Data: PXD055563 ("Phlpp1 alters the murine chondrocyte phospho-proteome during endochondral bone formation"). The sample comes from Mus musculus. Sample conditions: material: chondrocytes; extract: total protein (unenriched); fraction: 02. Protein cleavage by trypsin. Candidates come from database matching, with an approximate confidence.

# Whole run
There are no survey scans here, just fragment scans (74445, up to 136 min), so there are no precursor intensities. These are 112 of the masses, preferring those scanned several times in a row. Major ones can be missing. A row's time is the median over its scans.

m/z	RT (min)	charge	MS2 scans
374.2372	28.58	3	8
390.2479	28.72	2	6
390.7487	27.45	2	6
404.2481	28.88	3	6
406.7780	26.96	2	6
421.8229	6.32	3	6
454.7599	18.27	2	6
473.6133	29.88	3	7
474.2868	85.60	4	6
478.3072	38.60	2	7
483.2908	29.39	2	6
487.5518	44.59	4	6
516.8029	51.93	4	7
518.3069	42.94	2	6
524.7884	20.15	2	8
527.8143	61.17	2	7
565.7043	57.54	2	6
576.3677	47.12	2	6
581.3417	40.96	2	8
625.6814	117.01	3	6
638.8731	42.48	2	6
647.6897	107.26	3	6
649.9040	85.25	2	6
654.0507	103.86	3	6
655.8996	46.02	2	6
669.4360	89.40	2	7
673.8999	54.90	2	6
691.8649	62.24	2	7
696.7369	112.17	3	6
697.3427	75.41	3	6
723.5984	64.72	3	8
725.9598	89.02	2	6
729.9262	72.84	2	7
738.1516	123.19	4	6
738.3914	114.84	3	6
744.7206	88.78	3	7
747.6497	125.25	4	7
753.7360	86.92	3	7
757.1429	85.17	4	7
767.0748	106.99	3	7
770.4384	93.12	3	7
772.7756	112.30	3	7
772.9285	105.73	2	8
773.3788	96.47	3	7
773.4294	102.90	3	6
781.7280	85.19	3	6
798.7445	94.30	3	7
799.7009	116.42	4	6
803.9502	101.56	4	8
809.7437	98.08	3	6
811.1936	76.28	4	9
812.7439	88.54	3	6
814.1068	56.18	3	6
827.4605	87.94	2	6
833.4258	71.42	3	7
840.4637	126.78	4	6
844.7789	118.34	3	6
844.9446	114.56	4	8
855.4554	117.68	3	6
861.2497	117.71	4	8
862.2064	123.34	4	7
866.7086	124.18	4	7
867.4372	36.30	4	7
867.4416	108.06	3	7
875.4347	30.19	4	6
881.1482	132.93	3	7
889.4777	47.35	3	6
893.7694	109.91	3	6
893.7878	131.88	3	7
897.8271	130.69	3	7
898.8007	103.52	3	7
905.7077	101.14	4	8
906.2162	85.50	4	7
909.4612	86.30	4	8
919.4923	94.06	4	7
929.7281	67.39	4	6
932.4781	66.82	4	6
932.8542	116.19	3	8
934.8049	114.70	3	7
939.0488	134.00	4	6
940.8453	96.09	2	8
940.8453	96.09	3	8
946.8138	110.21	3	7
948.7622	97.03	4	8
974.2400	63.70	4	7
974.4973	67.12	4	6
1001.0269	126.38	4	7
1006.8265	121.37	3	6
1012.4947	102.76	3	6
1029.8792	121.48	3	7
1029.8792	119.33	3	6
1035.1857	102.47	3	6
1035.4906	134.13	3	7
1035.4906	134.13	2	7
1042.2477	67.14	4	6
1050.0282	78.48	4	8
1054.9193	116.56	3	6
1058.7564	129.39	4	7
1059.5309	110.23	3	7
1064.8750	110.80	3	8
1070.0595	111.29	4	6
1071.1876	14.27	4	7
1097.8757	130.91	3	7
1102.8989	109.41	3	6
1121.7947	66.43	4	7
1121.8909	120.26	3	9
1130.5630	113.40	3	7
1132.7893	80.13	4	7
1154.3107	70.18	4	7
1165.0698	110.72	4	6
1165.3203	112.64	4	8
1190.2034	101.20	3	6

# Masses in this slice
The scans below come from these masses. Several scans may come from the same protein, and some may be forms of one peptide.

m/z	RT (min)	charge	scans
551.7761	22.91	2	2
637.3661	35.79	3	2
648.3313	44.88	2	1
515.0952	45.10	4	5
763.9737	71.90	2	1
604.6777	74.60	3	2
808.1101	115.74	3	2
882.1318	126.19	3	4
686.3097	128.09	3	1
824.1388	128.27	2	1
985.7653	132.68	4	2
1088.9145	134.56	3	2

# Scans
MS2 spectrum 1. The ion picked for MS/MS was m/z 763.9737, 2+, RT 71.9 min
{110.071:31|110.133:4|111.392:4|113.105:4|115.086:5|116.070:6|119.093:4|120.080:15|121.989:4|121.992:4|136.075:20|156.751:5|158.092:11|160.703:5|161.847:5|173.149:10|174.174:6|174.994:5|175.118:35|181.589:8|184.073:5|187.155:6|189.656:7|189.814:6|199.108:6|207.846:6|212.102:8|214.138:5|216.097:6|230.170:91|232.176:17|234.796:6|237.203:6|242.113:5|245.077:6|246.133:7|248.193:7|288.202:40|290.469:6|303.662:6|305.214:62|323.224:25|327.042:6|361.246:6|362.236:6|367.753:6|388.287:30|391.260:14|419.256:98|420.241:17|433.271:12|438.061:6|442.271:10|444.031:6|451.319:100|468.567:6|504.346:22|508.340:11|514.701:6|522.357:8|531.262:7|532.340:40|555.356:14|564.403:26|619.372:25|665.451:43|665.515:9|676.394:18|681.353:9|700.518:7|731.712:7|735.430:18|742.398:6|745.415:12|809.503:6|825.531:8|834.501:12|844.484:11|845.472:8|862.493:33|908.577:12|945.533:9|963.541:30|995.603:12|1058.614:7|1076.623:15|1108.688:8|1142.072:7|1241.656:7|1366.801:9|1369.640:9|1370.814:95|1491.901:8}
Peptide candidates:
* (+304.21)-NISGSVTLK(+304.21) (confidence 0.99)
Fragment ions: 305.214 is cleaved tag | 391.260 is a1 | 419.256 is b1 | 451.319 is y1 | 504.346 is a2 | 532.340 is b2 | 564.403 is y2 | 619.372 is b3 | 665.451 is y3 | 676.394 is b4 | 745.415 is b5-18 | 834.501 is a6 | 844.484 is b6-18 | 845.472 is b6-17 | 862.493 is b6 | 908.577 is y6 | 945.533 is b7-18 | 963.541 is b7 | 995.603 is y7 | 1058.614 is b8-18 | 1076.623 is b8 | 1108.688 is y8

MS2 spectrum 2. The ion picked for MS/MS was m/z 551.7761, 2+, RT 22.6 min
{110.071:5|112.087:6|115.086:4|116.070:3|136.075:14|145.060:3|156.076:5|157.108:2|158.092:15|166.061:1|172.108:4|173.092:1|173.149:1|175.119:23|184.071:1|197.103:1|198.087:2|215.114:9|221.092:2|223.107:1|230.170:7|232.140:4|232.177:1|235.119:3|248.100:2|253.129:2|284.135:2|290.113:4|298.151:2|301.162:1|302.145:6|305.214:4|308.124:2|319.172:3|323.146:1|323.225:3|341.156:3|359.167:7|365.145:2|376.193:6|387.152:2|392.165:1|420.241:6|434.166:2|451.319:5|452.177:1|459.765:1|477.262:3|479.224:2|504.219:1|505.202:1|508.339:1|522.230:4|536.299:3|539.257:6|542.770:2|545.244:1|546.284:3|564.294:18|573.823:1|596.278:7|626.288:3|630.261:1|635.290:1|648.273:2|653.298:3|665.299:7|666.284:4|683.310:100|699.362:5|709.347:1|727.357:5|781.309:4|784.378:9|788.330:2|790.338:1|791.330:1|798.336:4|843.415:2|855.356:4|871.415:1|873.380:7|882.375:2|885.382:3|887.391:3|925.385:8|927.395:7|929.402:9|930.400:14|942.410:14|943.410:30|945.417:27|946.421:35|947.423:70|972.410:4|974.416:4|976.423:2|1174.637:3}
Peptide candidates:
* (+304.21)-DGSYGSGR (confidence 0.99)
Fragment ions: 112.087 is imm R-17 | 136.075 is imm Y | 145.060 is int(GS) | 157.108 is y1-18 | 158.092 is y1-17 | 175.119 is y1 | 215.114 is y2-17 | 221.092 is int(YG) | 232.140 is y2 | 290.113 is int(GSY-18) | 301.162 is y3-18 | 302.145 is y3-17 | 305.214 is cleaved tag | 308.124 is int(GSY) | 319.172 is y3 | 359.167 is y4-17 | 365.145 is int(GSYG) | 376.193 is y4 | 420.241 is b1 | 477.262 is b2 | 522.230 is y5-17 | 536.299 is a3 | 539.257 is y5 | 542.770 is prec-18^2 | 546.284 is b3-18 | 564.294 is b3 | 626.288 is y6 | 665.299 is y7-18 | 666.284 is y7-17 | 683.310 is y7 | 699.362 is a4 | 709.347 is b4-18 | 727.357 is b4 | 784.378 is b5 | 843.415 is a6 | 871.415 is b6

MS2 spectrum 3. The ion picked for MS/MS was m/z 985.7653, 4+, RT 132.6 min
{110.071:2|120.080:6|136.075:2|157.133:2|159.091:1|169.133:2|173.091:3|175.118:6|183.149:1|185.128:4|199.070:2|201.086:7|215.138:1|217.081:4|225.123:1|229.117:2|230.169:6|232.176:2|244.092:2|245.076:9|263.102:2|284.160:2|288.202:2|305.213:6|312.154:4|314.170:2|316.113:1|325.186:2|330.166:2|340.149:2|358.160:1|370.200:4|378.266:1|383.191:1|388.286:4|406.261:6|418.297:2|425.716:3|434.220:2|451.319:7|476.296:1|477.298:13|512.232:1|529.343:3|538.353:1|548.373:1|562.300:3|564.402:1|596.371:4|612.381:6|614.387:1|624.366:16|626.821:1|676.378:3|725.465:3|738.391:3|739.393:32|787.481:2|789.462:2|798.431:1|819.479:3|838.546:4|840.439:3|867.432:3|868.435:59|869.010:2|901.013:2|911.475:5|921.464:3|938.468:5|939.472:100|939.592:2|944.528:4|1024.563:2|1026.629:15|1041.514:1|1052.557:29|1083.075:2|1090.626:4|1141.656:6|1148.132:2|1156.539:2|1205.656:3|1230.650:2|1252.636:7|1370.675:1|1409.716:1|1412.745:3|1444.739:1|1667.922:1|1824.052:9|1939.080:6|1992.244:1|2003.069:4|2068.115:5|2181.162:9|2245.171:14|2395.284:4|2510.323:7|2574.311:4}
Peptide candidates:
* (+304.21)-TAFDEAIAELDTLNEDSYK(+304.21)DSTLIM(+15.99)QLLR (confidence 0.99)
Fragment ions: 120.080 is imm F | 136.075 is imm Y | 157.133 is int(AI-28) | 173.091 is int(EA-28) | 175.118 is y1 | 185.128 is int(AI) | 199.070 is int(DT-18) | 201.086 is int(EA) | 215.138 is int(TL) | 217.081 is int(DT) | 229.117 is int(LD) | 244.092 is int(NE) | 245.076 is int(DE) | 263.102 is int(FD) | 288.202 is y2 | 305.213 is cleaved tag | 312.154 is int(LDT-18) | 314.170 is int(EAI) | 316.113 is int(DEA) | 330.166 is int(LDT) | 340.149 is int(ELD-18) | 358.160 is int(ELD) | 378.266 is a1 | 406.261 is b1 | 477.298 is b2 | 529.343 is y4 | 596.371 is a3 | 612.381 is y5-64 | 624.366 is b3 | 676.378 is y5 | 725.465 is y6-64 | 739.393 is b4 | 787.481 is y11-64^2 | 789.462 is y6 | 798.431 is int(DSYK(+304.21)) | 819.479 is y11^2 | 838.546 is y7-64 | 840.439 is a5 | 868.435 is b5 | 869.010 is y12-64^2 | 901.013 is y12^2 | 911.475 is a6 | 921.464 is b6-18 | 939.472 is b6 | 939.592 is y8-64 | 944.528 is y13^2 | 1024.563 is a7 | 1026.629 is y9-64 | 1052.557 is b7 | 1090.626 is y9 | 1141.656 is y10-64 | 1205.656 is y10 | 1230.650 is y18^2 | 1252.636 is b9 | 1412.745 is y22-64^2 | 1444.739 is y22^2 | 1824.052 is y13-64 | 1939.080 is y14-64 | 2003.069 is y14 | 2068.115 is y15-64

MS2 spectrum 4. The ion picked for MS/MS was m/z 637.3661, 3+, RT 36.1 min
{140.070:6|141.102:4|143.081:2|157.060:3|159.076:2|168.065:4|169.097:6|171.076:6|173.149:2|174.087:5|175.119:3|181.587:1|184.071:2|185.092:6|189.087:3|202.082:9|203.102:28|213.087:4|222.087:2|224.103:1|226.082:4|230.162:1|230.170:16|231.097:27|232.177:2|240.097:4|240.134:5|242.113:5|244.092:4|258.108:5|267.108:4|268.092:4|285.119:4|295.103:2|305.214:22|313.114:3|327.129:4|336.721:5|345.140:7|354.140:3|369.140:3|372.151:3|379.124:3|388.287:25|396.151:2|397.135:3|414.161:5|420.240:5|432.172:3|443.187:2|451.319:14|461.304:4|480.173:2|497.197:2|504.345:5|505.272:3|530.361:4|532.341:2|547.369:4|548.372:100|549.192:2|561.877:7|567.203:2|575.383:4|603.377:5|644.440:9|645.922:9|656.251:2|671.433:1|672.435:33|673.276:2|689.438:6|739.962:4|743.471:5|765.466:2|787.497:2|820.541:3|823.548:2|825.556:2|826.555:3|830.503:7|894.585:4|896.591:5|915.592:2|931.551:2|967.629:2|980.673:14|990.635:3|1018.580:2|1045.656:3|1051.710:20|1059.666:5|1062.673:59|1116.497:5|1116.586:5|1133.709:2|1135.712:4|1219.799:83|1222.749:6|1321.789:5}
Peptide candidates:
* TENSTSAPAAK(+304.21)PK(+304.21) (confidence 0.99)
Fragment ions: 141.102 is int(AP-28) | 143.081 is int(AA) | 159.076 is int(SA) | 169.097 is int(AP) | 171.076 is int(ST-18) | 174.087 is int(NS-28) | 184.071 is int(NS-18) | 189.087 is int(ST) | 202.082 is int(NS) | 203.102 is a2 | 213.087 is b2-18 | 226.082 is int(EN-18) | 231.097 is b2 | 240.134 is int(APA) | 244.092 is int(EN) | 305.214 is cleaved tag | 327.129 is b3-18 | 345.140 is b3 | 414.161 is b4-18 | 432.172 is b4 | 451.319 is y1 | 504.345 is int(AK(+304.21)) | 530.361 is y2-18 | 548.372 is y2 | 561.877 is y5^2 | 575.383 is int(AAK(+304.21)) | 645.922 is y7^2 | 672.435 is int(PAAK(+304.21)) | 673.276 is b7-18 | 689.438 is y8^2 | 739.962 is y9^2 | 980.673 is y3 | 1051.710 is y4 | 1219.799 is y6

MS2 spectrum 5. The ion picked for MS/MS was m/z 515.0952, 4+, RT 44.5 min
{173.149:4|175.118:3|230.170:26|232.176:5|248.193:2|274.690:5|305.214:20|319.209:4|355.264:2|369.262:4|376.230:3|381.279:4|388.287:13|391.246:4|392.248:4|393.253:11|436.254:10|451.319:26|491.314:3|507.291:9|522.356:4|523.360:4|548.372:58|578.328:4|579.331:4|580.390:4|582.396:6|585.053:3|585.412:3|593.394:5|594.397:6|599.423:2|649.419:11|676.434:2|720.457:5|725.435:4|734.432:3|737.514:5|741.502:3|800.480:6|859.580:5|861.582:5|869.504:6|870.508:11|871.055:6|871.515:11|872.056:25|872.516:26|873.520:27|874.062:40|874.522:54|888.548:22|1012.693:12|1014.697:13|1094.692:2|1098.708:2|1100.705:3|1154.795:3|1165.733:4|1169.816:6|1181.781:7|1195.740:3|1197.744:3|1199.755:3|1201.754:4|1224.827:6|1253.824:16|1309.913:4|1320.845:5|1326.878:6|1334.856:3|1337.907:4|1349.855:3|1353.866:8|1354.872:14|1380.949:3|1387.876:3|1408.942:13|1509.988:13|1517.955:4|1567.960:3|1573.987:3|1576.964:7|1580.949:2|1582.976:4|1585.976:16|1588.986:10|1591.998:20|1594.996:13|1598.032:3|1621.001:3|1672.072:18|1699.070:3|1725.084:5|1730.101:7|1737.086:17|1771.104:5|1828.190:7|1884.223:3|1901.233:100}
Peptide candidates:
* (+304.21)-K(+304.21)K(+304.21)PAATPK(+304.21) (confidence 0.99)
Fragment ions: 274.690 is y2^2 | 305.214 is cleaved tag | 369.262 is b1^2 | 451.319 is y1 | 548.372 is y2 | 585.412 is b2^2 | 649.419 is y3 | 720.457 is y4 | 737.514 is b1 | 871.515 is y6-17 | 888.548 is y6 | 1169.816 is b2 | 1309.913 is a4 | 1320.845 is y7 | 1337.907 is b4 | 1380.949 is a5 | 1408.942 is b5 | 1509.988 is b6

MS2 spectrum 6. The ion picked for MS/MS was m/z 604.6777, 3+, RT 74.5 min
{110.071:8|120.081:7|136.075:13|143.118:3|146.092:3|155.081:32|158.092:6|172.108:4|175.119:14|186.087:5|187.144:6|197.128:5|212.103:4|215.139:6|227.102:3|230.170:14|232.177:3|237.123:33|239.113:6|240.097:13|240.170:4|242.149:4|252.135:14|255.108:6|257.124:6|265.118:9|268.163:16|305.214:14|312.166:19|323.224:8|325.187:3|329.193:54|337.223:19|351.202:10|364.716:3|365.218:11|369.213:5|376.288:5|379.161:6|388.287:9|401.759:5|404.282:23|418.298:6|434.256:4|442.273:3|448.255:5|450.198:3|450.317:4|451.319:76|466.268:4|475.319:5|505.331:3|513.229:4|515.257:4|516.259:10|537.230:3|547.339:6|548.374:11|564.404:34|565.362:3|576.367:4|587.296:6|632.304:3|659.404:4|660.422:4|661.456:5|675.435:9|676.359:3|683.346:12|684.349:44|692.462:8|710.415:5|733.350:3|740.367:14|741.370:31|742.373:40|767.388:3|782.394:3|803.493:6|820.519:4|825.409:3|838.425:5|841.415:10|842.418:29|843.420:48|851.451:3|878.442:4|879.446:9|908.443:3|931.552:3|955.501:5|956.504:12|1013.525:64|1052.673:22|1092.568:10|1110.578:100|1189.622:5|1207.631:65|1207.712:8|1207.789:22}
Peptide candidates:
* TYNASITLQQQLK(+304.21) (confidence 0.99)
Fragment ions: 136.075 is imm Y | 237.123 is a2 | 265.118 is b2 | 305.214 is cleaved tag | 379.161 is b3 | 450.198 is b4 | 451.319 is y1 | 537.230 is b5 | 564.404 is y2 | 632.304 is b6-18 | 675.435 is y3-17 | 692.462 is y3 | 733.350 is b7-18 | 803.493 is y4-17 | 820.519 is y4 | 931.552 is y5-17

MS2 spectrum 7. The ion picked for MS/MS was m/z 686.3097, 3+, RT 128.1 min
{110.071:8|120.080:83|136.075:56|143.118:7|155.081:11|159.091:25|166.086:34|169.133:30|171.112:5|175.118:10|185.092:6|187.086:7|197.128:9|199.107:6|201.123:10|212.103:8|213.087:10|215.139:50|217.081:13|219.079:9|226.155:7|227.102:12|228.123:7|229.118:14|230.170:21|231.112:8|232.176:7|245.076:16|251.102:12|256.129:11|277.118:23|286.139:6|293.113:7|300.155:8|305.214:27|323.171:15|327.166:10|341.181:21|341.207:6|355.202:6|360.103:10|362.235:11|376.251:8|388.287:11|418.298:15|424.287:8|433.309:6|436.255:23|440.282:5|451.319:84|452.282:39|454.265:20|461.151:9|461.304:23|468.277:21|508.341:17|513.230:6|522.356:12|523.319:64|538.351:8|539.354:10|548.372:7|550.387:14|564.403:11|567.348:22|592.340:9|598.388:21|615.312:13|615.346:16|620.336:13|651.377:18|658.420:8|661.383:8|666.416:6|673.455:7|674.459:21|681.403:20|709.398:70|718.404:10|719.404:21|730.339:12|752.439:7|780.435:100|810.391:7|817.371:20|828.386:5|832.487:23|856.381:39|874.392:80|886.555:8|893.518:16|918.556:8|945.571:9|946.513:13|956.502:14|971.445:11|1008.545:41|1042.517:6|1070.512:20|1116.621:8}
Peptide candidates:
* (+304.21)-FAWAIDMTDEDYEF (confidence 0.99)
Fragment ions: 120.080 is imm F | 136.075 is imm Y | 159.091 is imm W | 166.086 is y1 | 277.118 is y2-18 | 300.155 is int(AID) | 305.214 is cleaved tag | 360.103 is int(DED) | 424.287 is a1 | 452.282 is b1 | 461.151 is int(TDED) | 523.319 is b2 | 681.403 is a3 | 709.398 is b3 | 752.439 is a4 | 780.435 is b4 | 893.518 is b5 | 1008.545 is b6

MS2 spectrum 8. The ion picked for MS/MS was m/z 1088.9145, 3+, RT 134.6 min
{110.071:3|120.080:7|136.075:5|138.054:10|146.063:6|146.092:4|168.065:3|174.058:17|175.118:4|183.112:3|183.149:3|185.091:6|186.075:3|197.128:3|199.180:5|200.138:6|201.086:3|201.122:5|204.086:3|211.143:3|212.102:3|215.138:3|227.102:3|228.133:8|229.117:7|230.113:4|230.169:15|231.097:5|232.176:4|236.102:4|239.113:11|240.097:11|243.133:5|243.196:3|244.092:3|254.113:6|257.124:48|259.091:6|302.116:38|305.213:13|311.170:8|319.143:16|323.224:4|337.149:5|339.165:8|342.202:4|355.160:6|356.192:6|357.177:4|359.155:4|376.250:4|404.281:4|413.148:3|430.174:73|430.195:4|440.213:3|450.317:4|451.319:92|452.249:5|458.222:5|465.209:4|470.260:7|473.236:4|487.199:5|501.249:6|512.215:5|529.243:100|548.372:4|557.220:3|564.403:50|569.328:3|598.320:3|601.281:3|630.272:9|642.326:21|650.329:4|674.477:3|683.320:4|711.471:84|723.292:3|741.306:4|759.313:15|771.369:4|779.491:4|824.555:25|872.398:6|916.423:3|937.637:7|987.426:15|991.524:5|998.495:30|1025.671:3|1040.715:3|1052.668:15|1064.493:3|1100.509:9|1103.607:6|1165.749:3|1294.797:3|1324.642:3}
Peptide candidates:
* (+42.01)-MQQVLENLTELPSSTGAEEIDLIFLK(+304.21) (confidence 0.99)
Fragment ions: 120.080 is imm F | 146.063 is a1 | 174.058 is b1 | 183.149 is int(LP-28) | 185.091 is int(PS) | 197.128 is int(LT-18) | 200.138 is int(QV-28) | 201.086 is int(AE) | 201.122 is int(ID-28) | 211.143 is int(LP) | 212.102 is int(TGA-18) | 215.138 is int(LT) | 228.133 is int(QV) | 229.117 is int(ID) | 230.113 is int(TGA) | 231.097 is int(TE) | 243.133 is int(LE) | 244.092 is int(EN) | 257.124 is int(QQ) | 259.091 is int(EE) | 302.116 is b2 | 305.213 is cleaved tag | 339.165 is int(LEN-18) | 342.202 is int(VLE) | 356.192 is int(QQV) | 357.177 is int(LEN) | 359.155 is int(TGAE) | 413.148 is b3-17 | 430.174 is b3 | 430.195 is int(PSSTG) | 451.319 is y1 | 458.222 is int(ENLT) | 470.260 is int(QVLE) | 487.199 is int(EEID) | 501.249 is a4 | 512.215 is b4-17 | 529.243 is b4 | 564.403 is y2 | 642.326 is b5 | 711.471 is y3 | 771.369 is b6 | 824.555 is y4 | 937.637 is y5 | 998.495 is b8 | 1052.668 is y6 | 1165.749 is y7 | 1294.797 is y8 | 1324.642 is b11-17

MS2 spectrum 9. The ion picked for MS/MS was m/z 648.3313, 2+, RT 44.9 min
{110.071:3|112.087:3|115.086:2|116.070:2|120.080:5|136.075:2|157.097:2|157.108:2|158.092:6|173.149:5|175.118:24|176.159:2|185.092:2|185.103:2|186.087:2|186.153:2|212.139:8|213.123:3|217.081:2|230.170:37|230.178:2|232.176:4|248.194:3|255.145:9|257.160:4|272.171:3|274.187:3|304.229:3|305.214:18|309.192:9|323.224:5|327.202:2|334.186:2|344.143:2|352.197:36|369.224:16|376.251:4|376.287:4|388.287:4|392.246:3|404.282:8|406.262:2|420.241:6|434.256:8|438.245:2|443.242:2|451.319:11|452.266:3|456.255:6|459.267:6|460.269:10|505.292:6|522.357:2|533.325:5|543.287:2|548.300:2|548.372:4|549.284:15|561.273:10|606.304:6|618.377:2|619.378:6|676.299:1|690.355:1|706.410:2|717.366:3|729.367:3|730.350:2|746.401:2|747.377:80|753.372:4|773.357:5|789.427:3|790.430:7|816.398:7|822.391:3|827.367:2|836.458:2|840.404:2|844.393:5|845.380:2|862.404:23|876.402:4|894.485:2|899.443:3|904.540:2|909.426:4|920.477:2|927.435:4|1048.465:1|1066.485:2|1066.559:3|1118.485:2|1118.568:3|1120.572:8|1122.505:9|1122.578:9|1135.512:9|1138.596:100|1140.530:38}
Peptide candidates:
* (+304.21)-EN(+0.98)GFSSPPR (confidence 0.99)
Fragment ions: 112.087 is imm R-17 | 120.080 is imm F | 157.108 is y1-18 | 158.092 is y1-17 | 175.118 is y1 | 255.145 is y2-17 | 272.171 is y2 | 305.214 is cleaved tag | 352.197 is y3-17 | 369.224 is y3 | 406.262 is a1 | 434.256 is b1 | 438.245 is y4-18 | 456.255 is y4 | 543.287 is y5 | 549.284 is b2 | 606.304 is b3 | 690.355 is y6 | 729.367 is y7-18 | 730.350 is y7-17 | 747.377 is y7 | 753.372 is b4 | 822.391 is b5-18 | 840.404 is b5 | 844.393 is y8-18 | 845.380 is y8-17 | 862.404 is y8 | 899.443 is a6 | 909.426 is b6-18 | 927.435 is b6

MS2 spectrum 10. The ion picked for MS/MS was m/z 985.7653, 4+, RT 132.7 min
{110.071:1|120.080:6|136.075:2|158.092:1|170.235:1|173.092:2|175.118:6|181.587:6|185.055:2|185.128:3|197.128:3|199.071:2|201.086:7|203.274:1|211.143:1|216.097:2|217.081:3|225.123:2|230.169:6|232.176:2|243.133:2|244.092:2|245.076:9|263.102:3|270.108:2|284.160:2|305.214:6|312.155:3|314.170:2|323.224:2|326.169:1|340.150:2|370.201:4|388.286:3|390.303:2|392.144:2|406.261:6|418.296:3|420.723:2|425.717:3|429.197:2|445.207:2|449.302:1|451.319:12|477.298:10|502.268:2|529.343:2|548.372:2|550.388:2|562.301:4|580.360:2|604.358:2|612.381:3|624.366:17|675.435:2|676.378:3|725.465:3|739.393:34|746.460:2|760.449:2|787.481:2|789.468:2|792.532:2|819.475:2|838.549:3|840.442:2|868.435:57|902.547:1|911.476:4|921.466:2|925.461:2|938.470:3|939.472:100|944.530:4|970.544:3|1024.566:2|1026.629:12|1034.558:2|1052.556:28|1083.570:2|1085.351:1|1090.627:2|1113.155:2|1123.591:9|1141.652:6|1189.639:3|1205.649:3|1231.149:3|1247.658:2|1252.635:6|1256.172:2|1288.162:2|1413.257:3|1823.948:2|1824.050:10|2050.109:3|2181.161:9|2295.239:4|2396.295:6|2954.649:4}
The same precursor as scan 3 and at about the same time. The peaks in common include scan 3's y1, y4, y5, y6, y9, y10, y11^2 and y13^2.
Peptide candidates:
* (+304.21)-TAFDEAIAELDTLNEDSYK(+304.21)DSTLIM(+15.99)QLLR (confidence 0.99)
Fragment ions: 120.080 is imm F | 136.075 is imm Y | 158.092 is y1-17 | 173.092 is int(EA-28) | 175.118 is y1 | 185.128 is int(AI) | 199.071 is int(DT-18) | 201.086 is int(EA) | 216.097 is int(NE-28) | 217.081 is int(DT) | 225.123 is int(EL-18) | 243.133 is int(EL) | 244.092 is int(NE) | 245.076 is int(DE) | 263.102 is int(FD) | 305.214 is cleaved tag | 314.170 is int(EAI) | 392.144 is int(FDE) | 406.261 is b1 | 429.197 is int(DEAI) | 449.302 is a2 | 477.298 is b2 | 502.268 is int(LIM(+15.99)Q) | 529.343 is y4 | 612.381 is y5-64 | 624.366 is b3 | 676.378 is y5 | 725.465 is y6-64 | 739.393 is b4 | 787.481 is y11-64^2 | 789.468 is y6 | 819.475 is y11^2 | 838.549 is y7-64 | 840.442 is a5 | 868.435 is b5 | 902.547 is y7 | 911.476 is a6 | 921.466 is b6-18 | 939.472 is b6 | 944.530 is y13^2 | 1024.566 is a7 | 1026.629 is y9-64 | 1052.556 is b7 | 1090.627 is y9 | 1123.591 is b8 | 1141.652 is y10-64 | 1205.649 is y10 | 1252.635 is b9 | 1288.162 is y19^2 | 1824.050 is y13-64 | 2295.239 is y17-64 | 2396.295 is y18-64

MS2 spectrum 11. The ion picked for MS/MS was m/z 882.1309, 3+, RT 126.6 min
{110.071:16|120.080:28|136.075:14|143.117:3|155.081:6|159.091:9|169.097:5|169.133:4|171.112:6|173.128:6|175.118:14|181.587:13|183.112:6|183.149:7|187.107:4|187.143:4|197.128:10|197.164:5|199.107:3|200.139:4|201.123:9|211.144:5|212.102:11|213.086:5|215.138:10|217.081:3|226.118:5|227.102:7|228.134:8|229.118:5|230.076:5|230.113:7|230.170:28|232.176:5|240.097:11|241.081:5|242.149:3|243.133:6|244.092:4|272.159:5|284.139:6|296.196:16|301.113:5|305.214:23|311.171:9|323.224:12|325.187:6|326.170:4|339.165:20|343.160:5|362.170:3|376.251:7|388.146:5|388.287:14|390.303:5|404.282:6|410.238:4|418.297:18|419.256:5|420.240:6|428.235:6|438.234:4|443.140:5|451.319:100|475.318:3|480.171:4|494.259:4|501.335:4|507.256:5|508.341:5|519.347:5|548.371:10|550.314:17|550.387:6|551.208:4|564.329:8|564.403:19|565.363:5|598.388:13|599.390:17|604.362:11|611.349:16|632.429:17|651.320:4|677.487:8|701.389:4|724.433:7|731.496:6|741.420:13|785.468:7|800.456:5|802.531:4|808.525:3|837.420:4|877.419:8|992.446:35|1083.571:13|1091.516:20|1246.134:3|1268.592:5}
Peptide candidates:
* (+304.21)-ASSPDDDVQQVVFDLIC(+57.02)K(+304.21) (confidence 0.99)
Fragment ions: 120.080 is imm F | 305.214 is cleaved tag | 343.160 is int(DVQ) | 362.170 is int(VFD) | 376.251 is b1 | 443.140 is int(PDDD) | 451.319 is y1 | 550.314 is b3 | 611.349 is y2 | 724.433 is y3 | 877.419 is b6 | 992.446 is b7 | 1091.516 is b8

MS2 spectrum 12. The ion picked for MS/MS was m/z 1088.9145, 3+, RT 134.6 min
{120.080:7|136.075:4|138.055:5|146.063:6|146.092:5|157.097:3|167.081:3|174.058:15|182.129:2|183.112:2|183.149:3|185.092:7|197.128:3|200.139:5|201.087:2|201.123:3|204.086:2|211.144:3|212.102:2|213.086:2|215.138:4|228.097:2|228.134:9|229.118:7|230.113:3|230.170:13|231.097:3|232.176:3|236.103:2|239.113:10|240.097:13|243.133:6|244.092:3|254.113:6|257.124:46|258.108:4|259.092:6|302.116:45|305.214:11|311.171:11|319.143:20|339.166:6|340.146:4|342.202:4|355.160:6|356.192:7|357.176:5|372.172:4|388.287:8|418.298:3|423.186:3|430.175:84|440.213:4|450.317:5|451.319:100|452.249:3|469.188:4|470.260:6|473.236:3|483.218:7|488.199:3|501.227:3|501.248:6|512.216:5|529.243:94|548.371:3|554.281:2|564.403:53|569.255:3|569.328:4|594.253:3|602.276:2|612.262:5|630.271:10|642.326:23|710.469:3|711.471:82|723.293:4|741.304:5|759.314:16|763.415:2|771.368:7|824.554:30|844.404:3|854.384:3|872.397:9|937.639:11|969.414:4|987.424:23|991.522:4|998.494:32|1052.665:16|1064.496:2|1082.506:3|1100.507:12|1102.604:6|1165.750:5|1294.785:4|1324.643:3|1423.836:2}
Same precursor as scan 8 and at about the same time. The peaks in common include scan 8's y1, y2, y3, y4, y5, y6, y7 and y8.
Peptide candidates:
* (+42.01)-MQQVLENLTELPSSTGAEEIDLIFLK(+304.21) (confidence 0.99)
Fragment ions: 120.080 is imm F | 146.063 is a1 | 157.097 is int(PS-28) | 167.081 is int(PS-18) | 174.058 is b1 | 183.149 is int(LP-28) | 185.092 is int(PS) | 197.128 is int(LT-18) | 200.139 is int(QV-28) | 201.087 is int(AE) | 201.123 is int(ID-28) | 211.144 is int(LP) | 212.102 is int(TGA-18) | 213.086 is int(TE-18) | 215.138 is int(LT) | 228.134 is int(QV) | 229.118 is int(ID) | 230.113 is int(TGA) | 231.097 is int(TE) | 240.097 is int(GAE-18) | 243.133 is int(LE) | 244.092 is int(EN) | 257.124 is int(QQ) | 258.108 is int(GAE) | 259.092 is int(EE) | 302.116 is b2 | 305.214 is cleaved tag | 339.166 is int(LEN-18) | 342.202 is int(VLE) | 356.192 is int(QQV) | 357.176 is int(LEN) | 430.175 is b3 | 451.319 is y1 | 470.260 is int(QVLE) | 501.227 is int(PSSTGA) | 501.248 is a4 | 512.216 is b4-17 | 529.243 is b4 | 564.403 is y2 | 642.326 is b5 | 711.471 is y3 | 771.368 is b6 | 824.554 is y4 | 937.639 is y5 | 998.494 is b8 | 1052.665 is y6 | 1165.750 is y7 | 1294.785 is y8 | 1324.643 is b11-17 | 1423.836 is y9

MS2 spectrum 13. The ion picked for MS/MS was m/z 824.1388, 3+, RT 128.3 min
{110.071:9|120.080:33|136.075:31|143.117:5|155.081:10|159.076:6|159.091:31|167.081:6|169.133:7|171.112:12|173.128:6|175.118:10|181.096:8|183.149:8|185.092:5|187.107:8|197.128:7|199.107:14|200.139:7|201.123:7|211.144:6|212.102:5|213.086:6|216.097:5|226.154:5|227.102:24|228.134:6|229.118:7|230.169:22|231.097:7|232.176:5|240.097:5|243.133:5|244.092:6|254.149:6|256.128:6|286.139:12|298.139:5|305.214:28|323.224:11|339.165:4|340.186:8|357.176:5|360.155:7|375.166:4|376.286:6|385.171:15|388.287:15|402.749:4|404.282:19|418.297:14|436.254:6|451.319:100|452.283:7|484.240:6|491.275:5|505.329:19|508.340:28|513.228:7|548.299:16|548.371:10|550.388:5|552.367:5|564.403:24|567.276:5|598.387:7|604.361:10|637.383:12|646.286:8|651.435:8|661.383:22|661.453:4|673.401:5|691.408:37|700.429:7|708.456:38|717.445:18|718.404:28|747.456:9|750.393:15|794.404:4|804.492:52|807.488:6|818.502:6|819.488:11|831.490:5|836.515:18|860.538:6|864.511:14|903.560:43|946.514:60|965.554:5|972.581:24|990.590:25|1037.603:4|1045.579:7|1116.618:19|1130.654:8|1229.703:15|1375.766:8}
Peptide candidates:
* (+304.21)-VTWLVSWTENIQGSIK(+304.21) at M+1 (confidence 0.99)
Fragment ions: 159.091 is imm W | 305.214 is cleaved tag | 339.165 is int(ENI-18) | 357.176 is int(ENI) | 375.166 is int(SWT) | 376.286 is a1 | 404.282 is b1 | 451.319 is y1 | 505.329 is b2 | 564.403 is y2 | 651.435 is y3 | 673.401 is b3-18 | 691.408 is b3 | 708.456 is y4 | 804.492 is b4 | 818.502 is y5-18 | 819.488 is y5-17 | 836.515 is y5 | 903.560 is b5 | 972.581 is b6-18 | 990.590 is b6

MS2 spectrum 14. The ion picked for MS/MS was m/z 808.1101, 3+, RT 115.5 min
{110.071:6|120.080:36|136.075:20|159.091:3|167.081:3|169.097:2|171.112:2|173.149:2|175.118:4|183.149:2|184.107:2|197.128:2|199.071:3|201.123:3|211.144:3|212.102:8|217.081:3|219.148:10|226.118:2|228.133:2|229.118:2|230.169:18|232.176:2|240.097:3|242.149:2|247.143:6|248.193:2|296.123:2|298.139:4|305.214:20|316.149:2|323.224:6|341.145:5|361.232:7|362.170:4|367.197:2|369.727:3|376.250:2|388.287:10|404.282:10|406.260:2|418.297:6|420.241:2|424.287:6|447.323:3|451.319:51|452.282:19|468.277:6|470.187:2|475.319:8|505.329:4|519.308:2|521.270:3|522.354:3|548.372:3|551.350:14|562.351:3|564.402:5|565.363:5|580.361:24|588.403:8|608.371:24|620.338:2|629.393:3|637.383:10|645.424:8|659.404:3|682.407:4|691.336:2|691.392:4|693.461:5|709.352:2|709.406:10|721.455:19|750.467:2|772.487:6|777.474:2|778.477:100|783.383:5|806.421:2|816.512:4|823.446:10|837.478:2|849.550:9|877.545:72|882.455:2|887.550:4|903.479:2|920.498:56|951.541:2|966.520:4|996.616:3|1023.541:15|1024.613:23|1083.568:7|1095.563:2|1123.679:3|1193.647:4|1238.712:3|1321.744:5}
Peptide candidates:
* (+304.21)-FVGLGVFVDTYPNEEK(+304.21) (confidence 0.99)
Fragment ions: 120.080 is imm F | 136.075 is imm Y | 171.112 is int(GL) | 184.107 is int(PN-28) | 199.071 is int(DT-18) | 212.102 is int(PN) | 217.081 is int(DT) | 219.148 is int(VF-28) | 228.133 is int(GLG) | 247.143 is int(VF) | 298.139 is int(VDT-18) | 305.214 is cleaved tag | 316.149 is int(VDT) | 341.145 is int(PNE) | 362.170 is int(FVD) | 424.287 is a1 | 451.319 is y1 | 452.282 is b1 | 470.187 is int(PNEE) | 551.350 is b2 | 562.351 is y2-18 | 580.361 is y2 | 608.371 is b3 | 691.336 is y9-17^2 | 691.392 is y3-18 | 693.461 is a4 | 709.406 is y3 | 721.455 is b4 | 778.477 is b5 | 806.421 is y4-17 | 823.446 is y4 | 849.550 is a6 | 877.545 is b6 | 903.479 is y5-17 | 920.498 is y5 | 996.616 is a7 | 1024.613 is b7 | 1083.568 is y6 | 1123.679 is b8 | 1238.712 is b9 | 1321.744 is b10-18

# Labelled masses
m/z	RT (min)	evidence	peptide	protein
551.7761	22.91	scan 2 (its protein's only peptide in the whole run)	(+304.21)-DGSYGSGR	Srsf4 (rests on one peptide)
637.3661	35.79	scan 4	TENSTSAPAAK(+304.21)PK(+304.21)	H1-0
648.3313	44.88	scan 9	(+304.21)-EN(+0.98)GFSSPPR	Top1
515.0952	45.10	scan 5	(+304.21)-K(+304.21)K(+304.21)PAATPK(+304.21)	H1-0
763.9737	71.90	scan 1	(+304.21)-NISGSVTLK(+304.21)	Pals2
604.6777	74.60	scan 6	TYNASITLQQQLK(+304.21)	Top1
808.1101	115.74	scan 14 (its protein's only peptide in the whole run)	(+304.21)-FVGLGVFVDTYPNEEK(+304.21)	Lman2l (rests on one peptide)
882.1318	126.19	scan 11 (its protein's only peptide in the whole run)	(+304.21)-ASSPDDDVQQVVFDLIC(+57.02)K(+304.21)	Dop1a (rests on one peptide)
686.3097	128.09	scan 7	(+304.21)-FAWAIDMTDEDYEF	Top1
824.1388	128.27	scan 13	(+304.21)-VTWLVSWTENIQGSIK(+304.21) at M+1	Top1
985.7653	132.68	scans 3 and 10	(+304.21)-TAFDEAIAELDTLNEDSYK(+304.21)DSTLIM(+15.99)QLLR	Ywhaq
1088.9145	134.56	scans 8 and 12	(+42.01)-MQQVLENLTELPSSTGAEEIDLIFLK(+304.21)	Pals2

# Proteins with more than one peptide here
- Scans 1, 8 and 12: 2 peptides of Protein PALS2 (Pals2, Q9JLB0). These scans cover residues 1-26 and 195-203 of its 553 residues.
- Scans 4 and 5: 2 peptides of Histone H1.0 (H1-0, P10922). These scans cover residues 2-14 and 148-155 of its 194 residues.
- Scans 6, 7, 9 and 13: 4 peptides of DNA topoisomerase 1 (Top1, Q04750). These scans cover residues 109-117, 412-427, 593-605 and 754-767 of its 767 residues.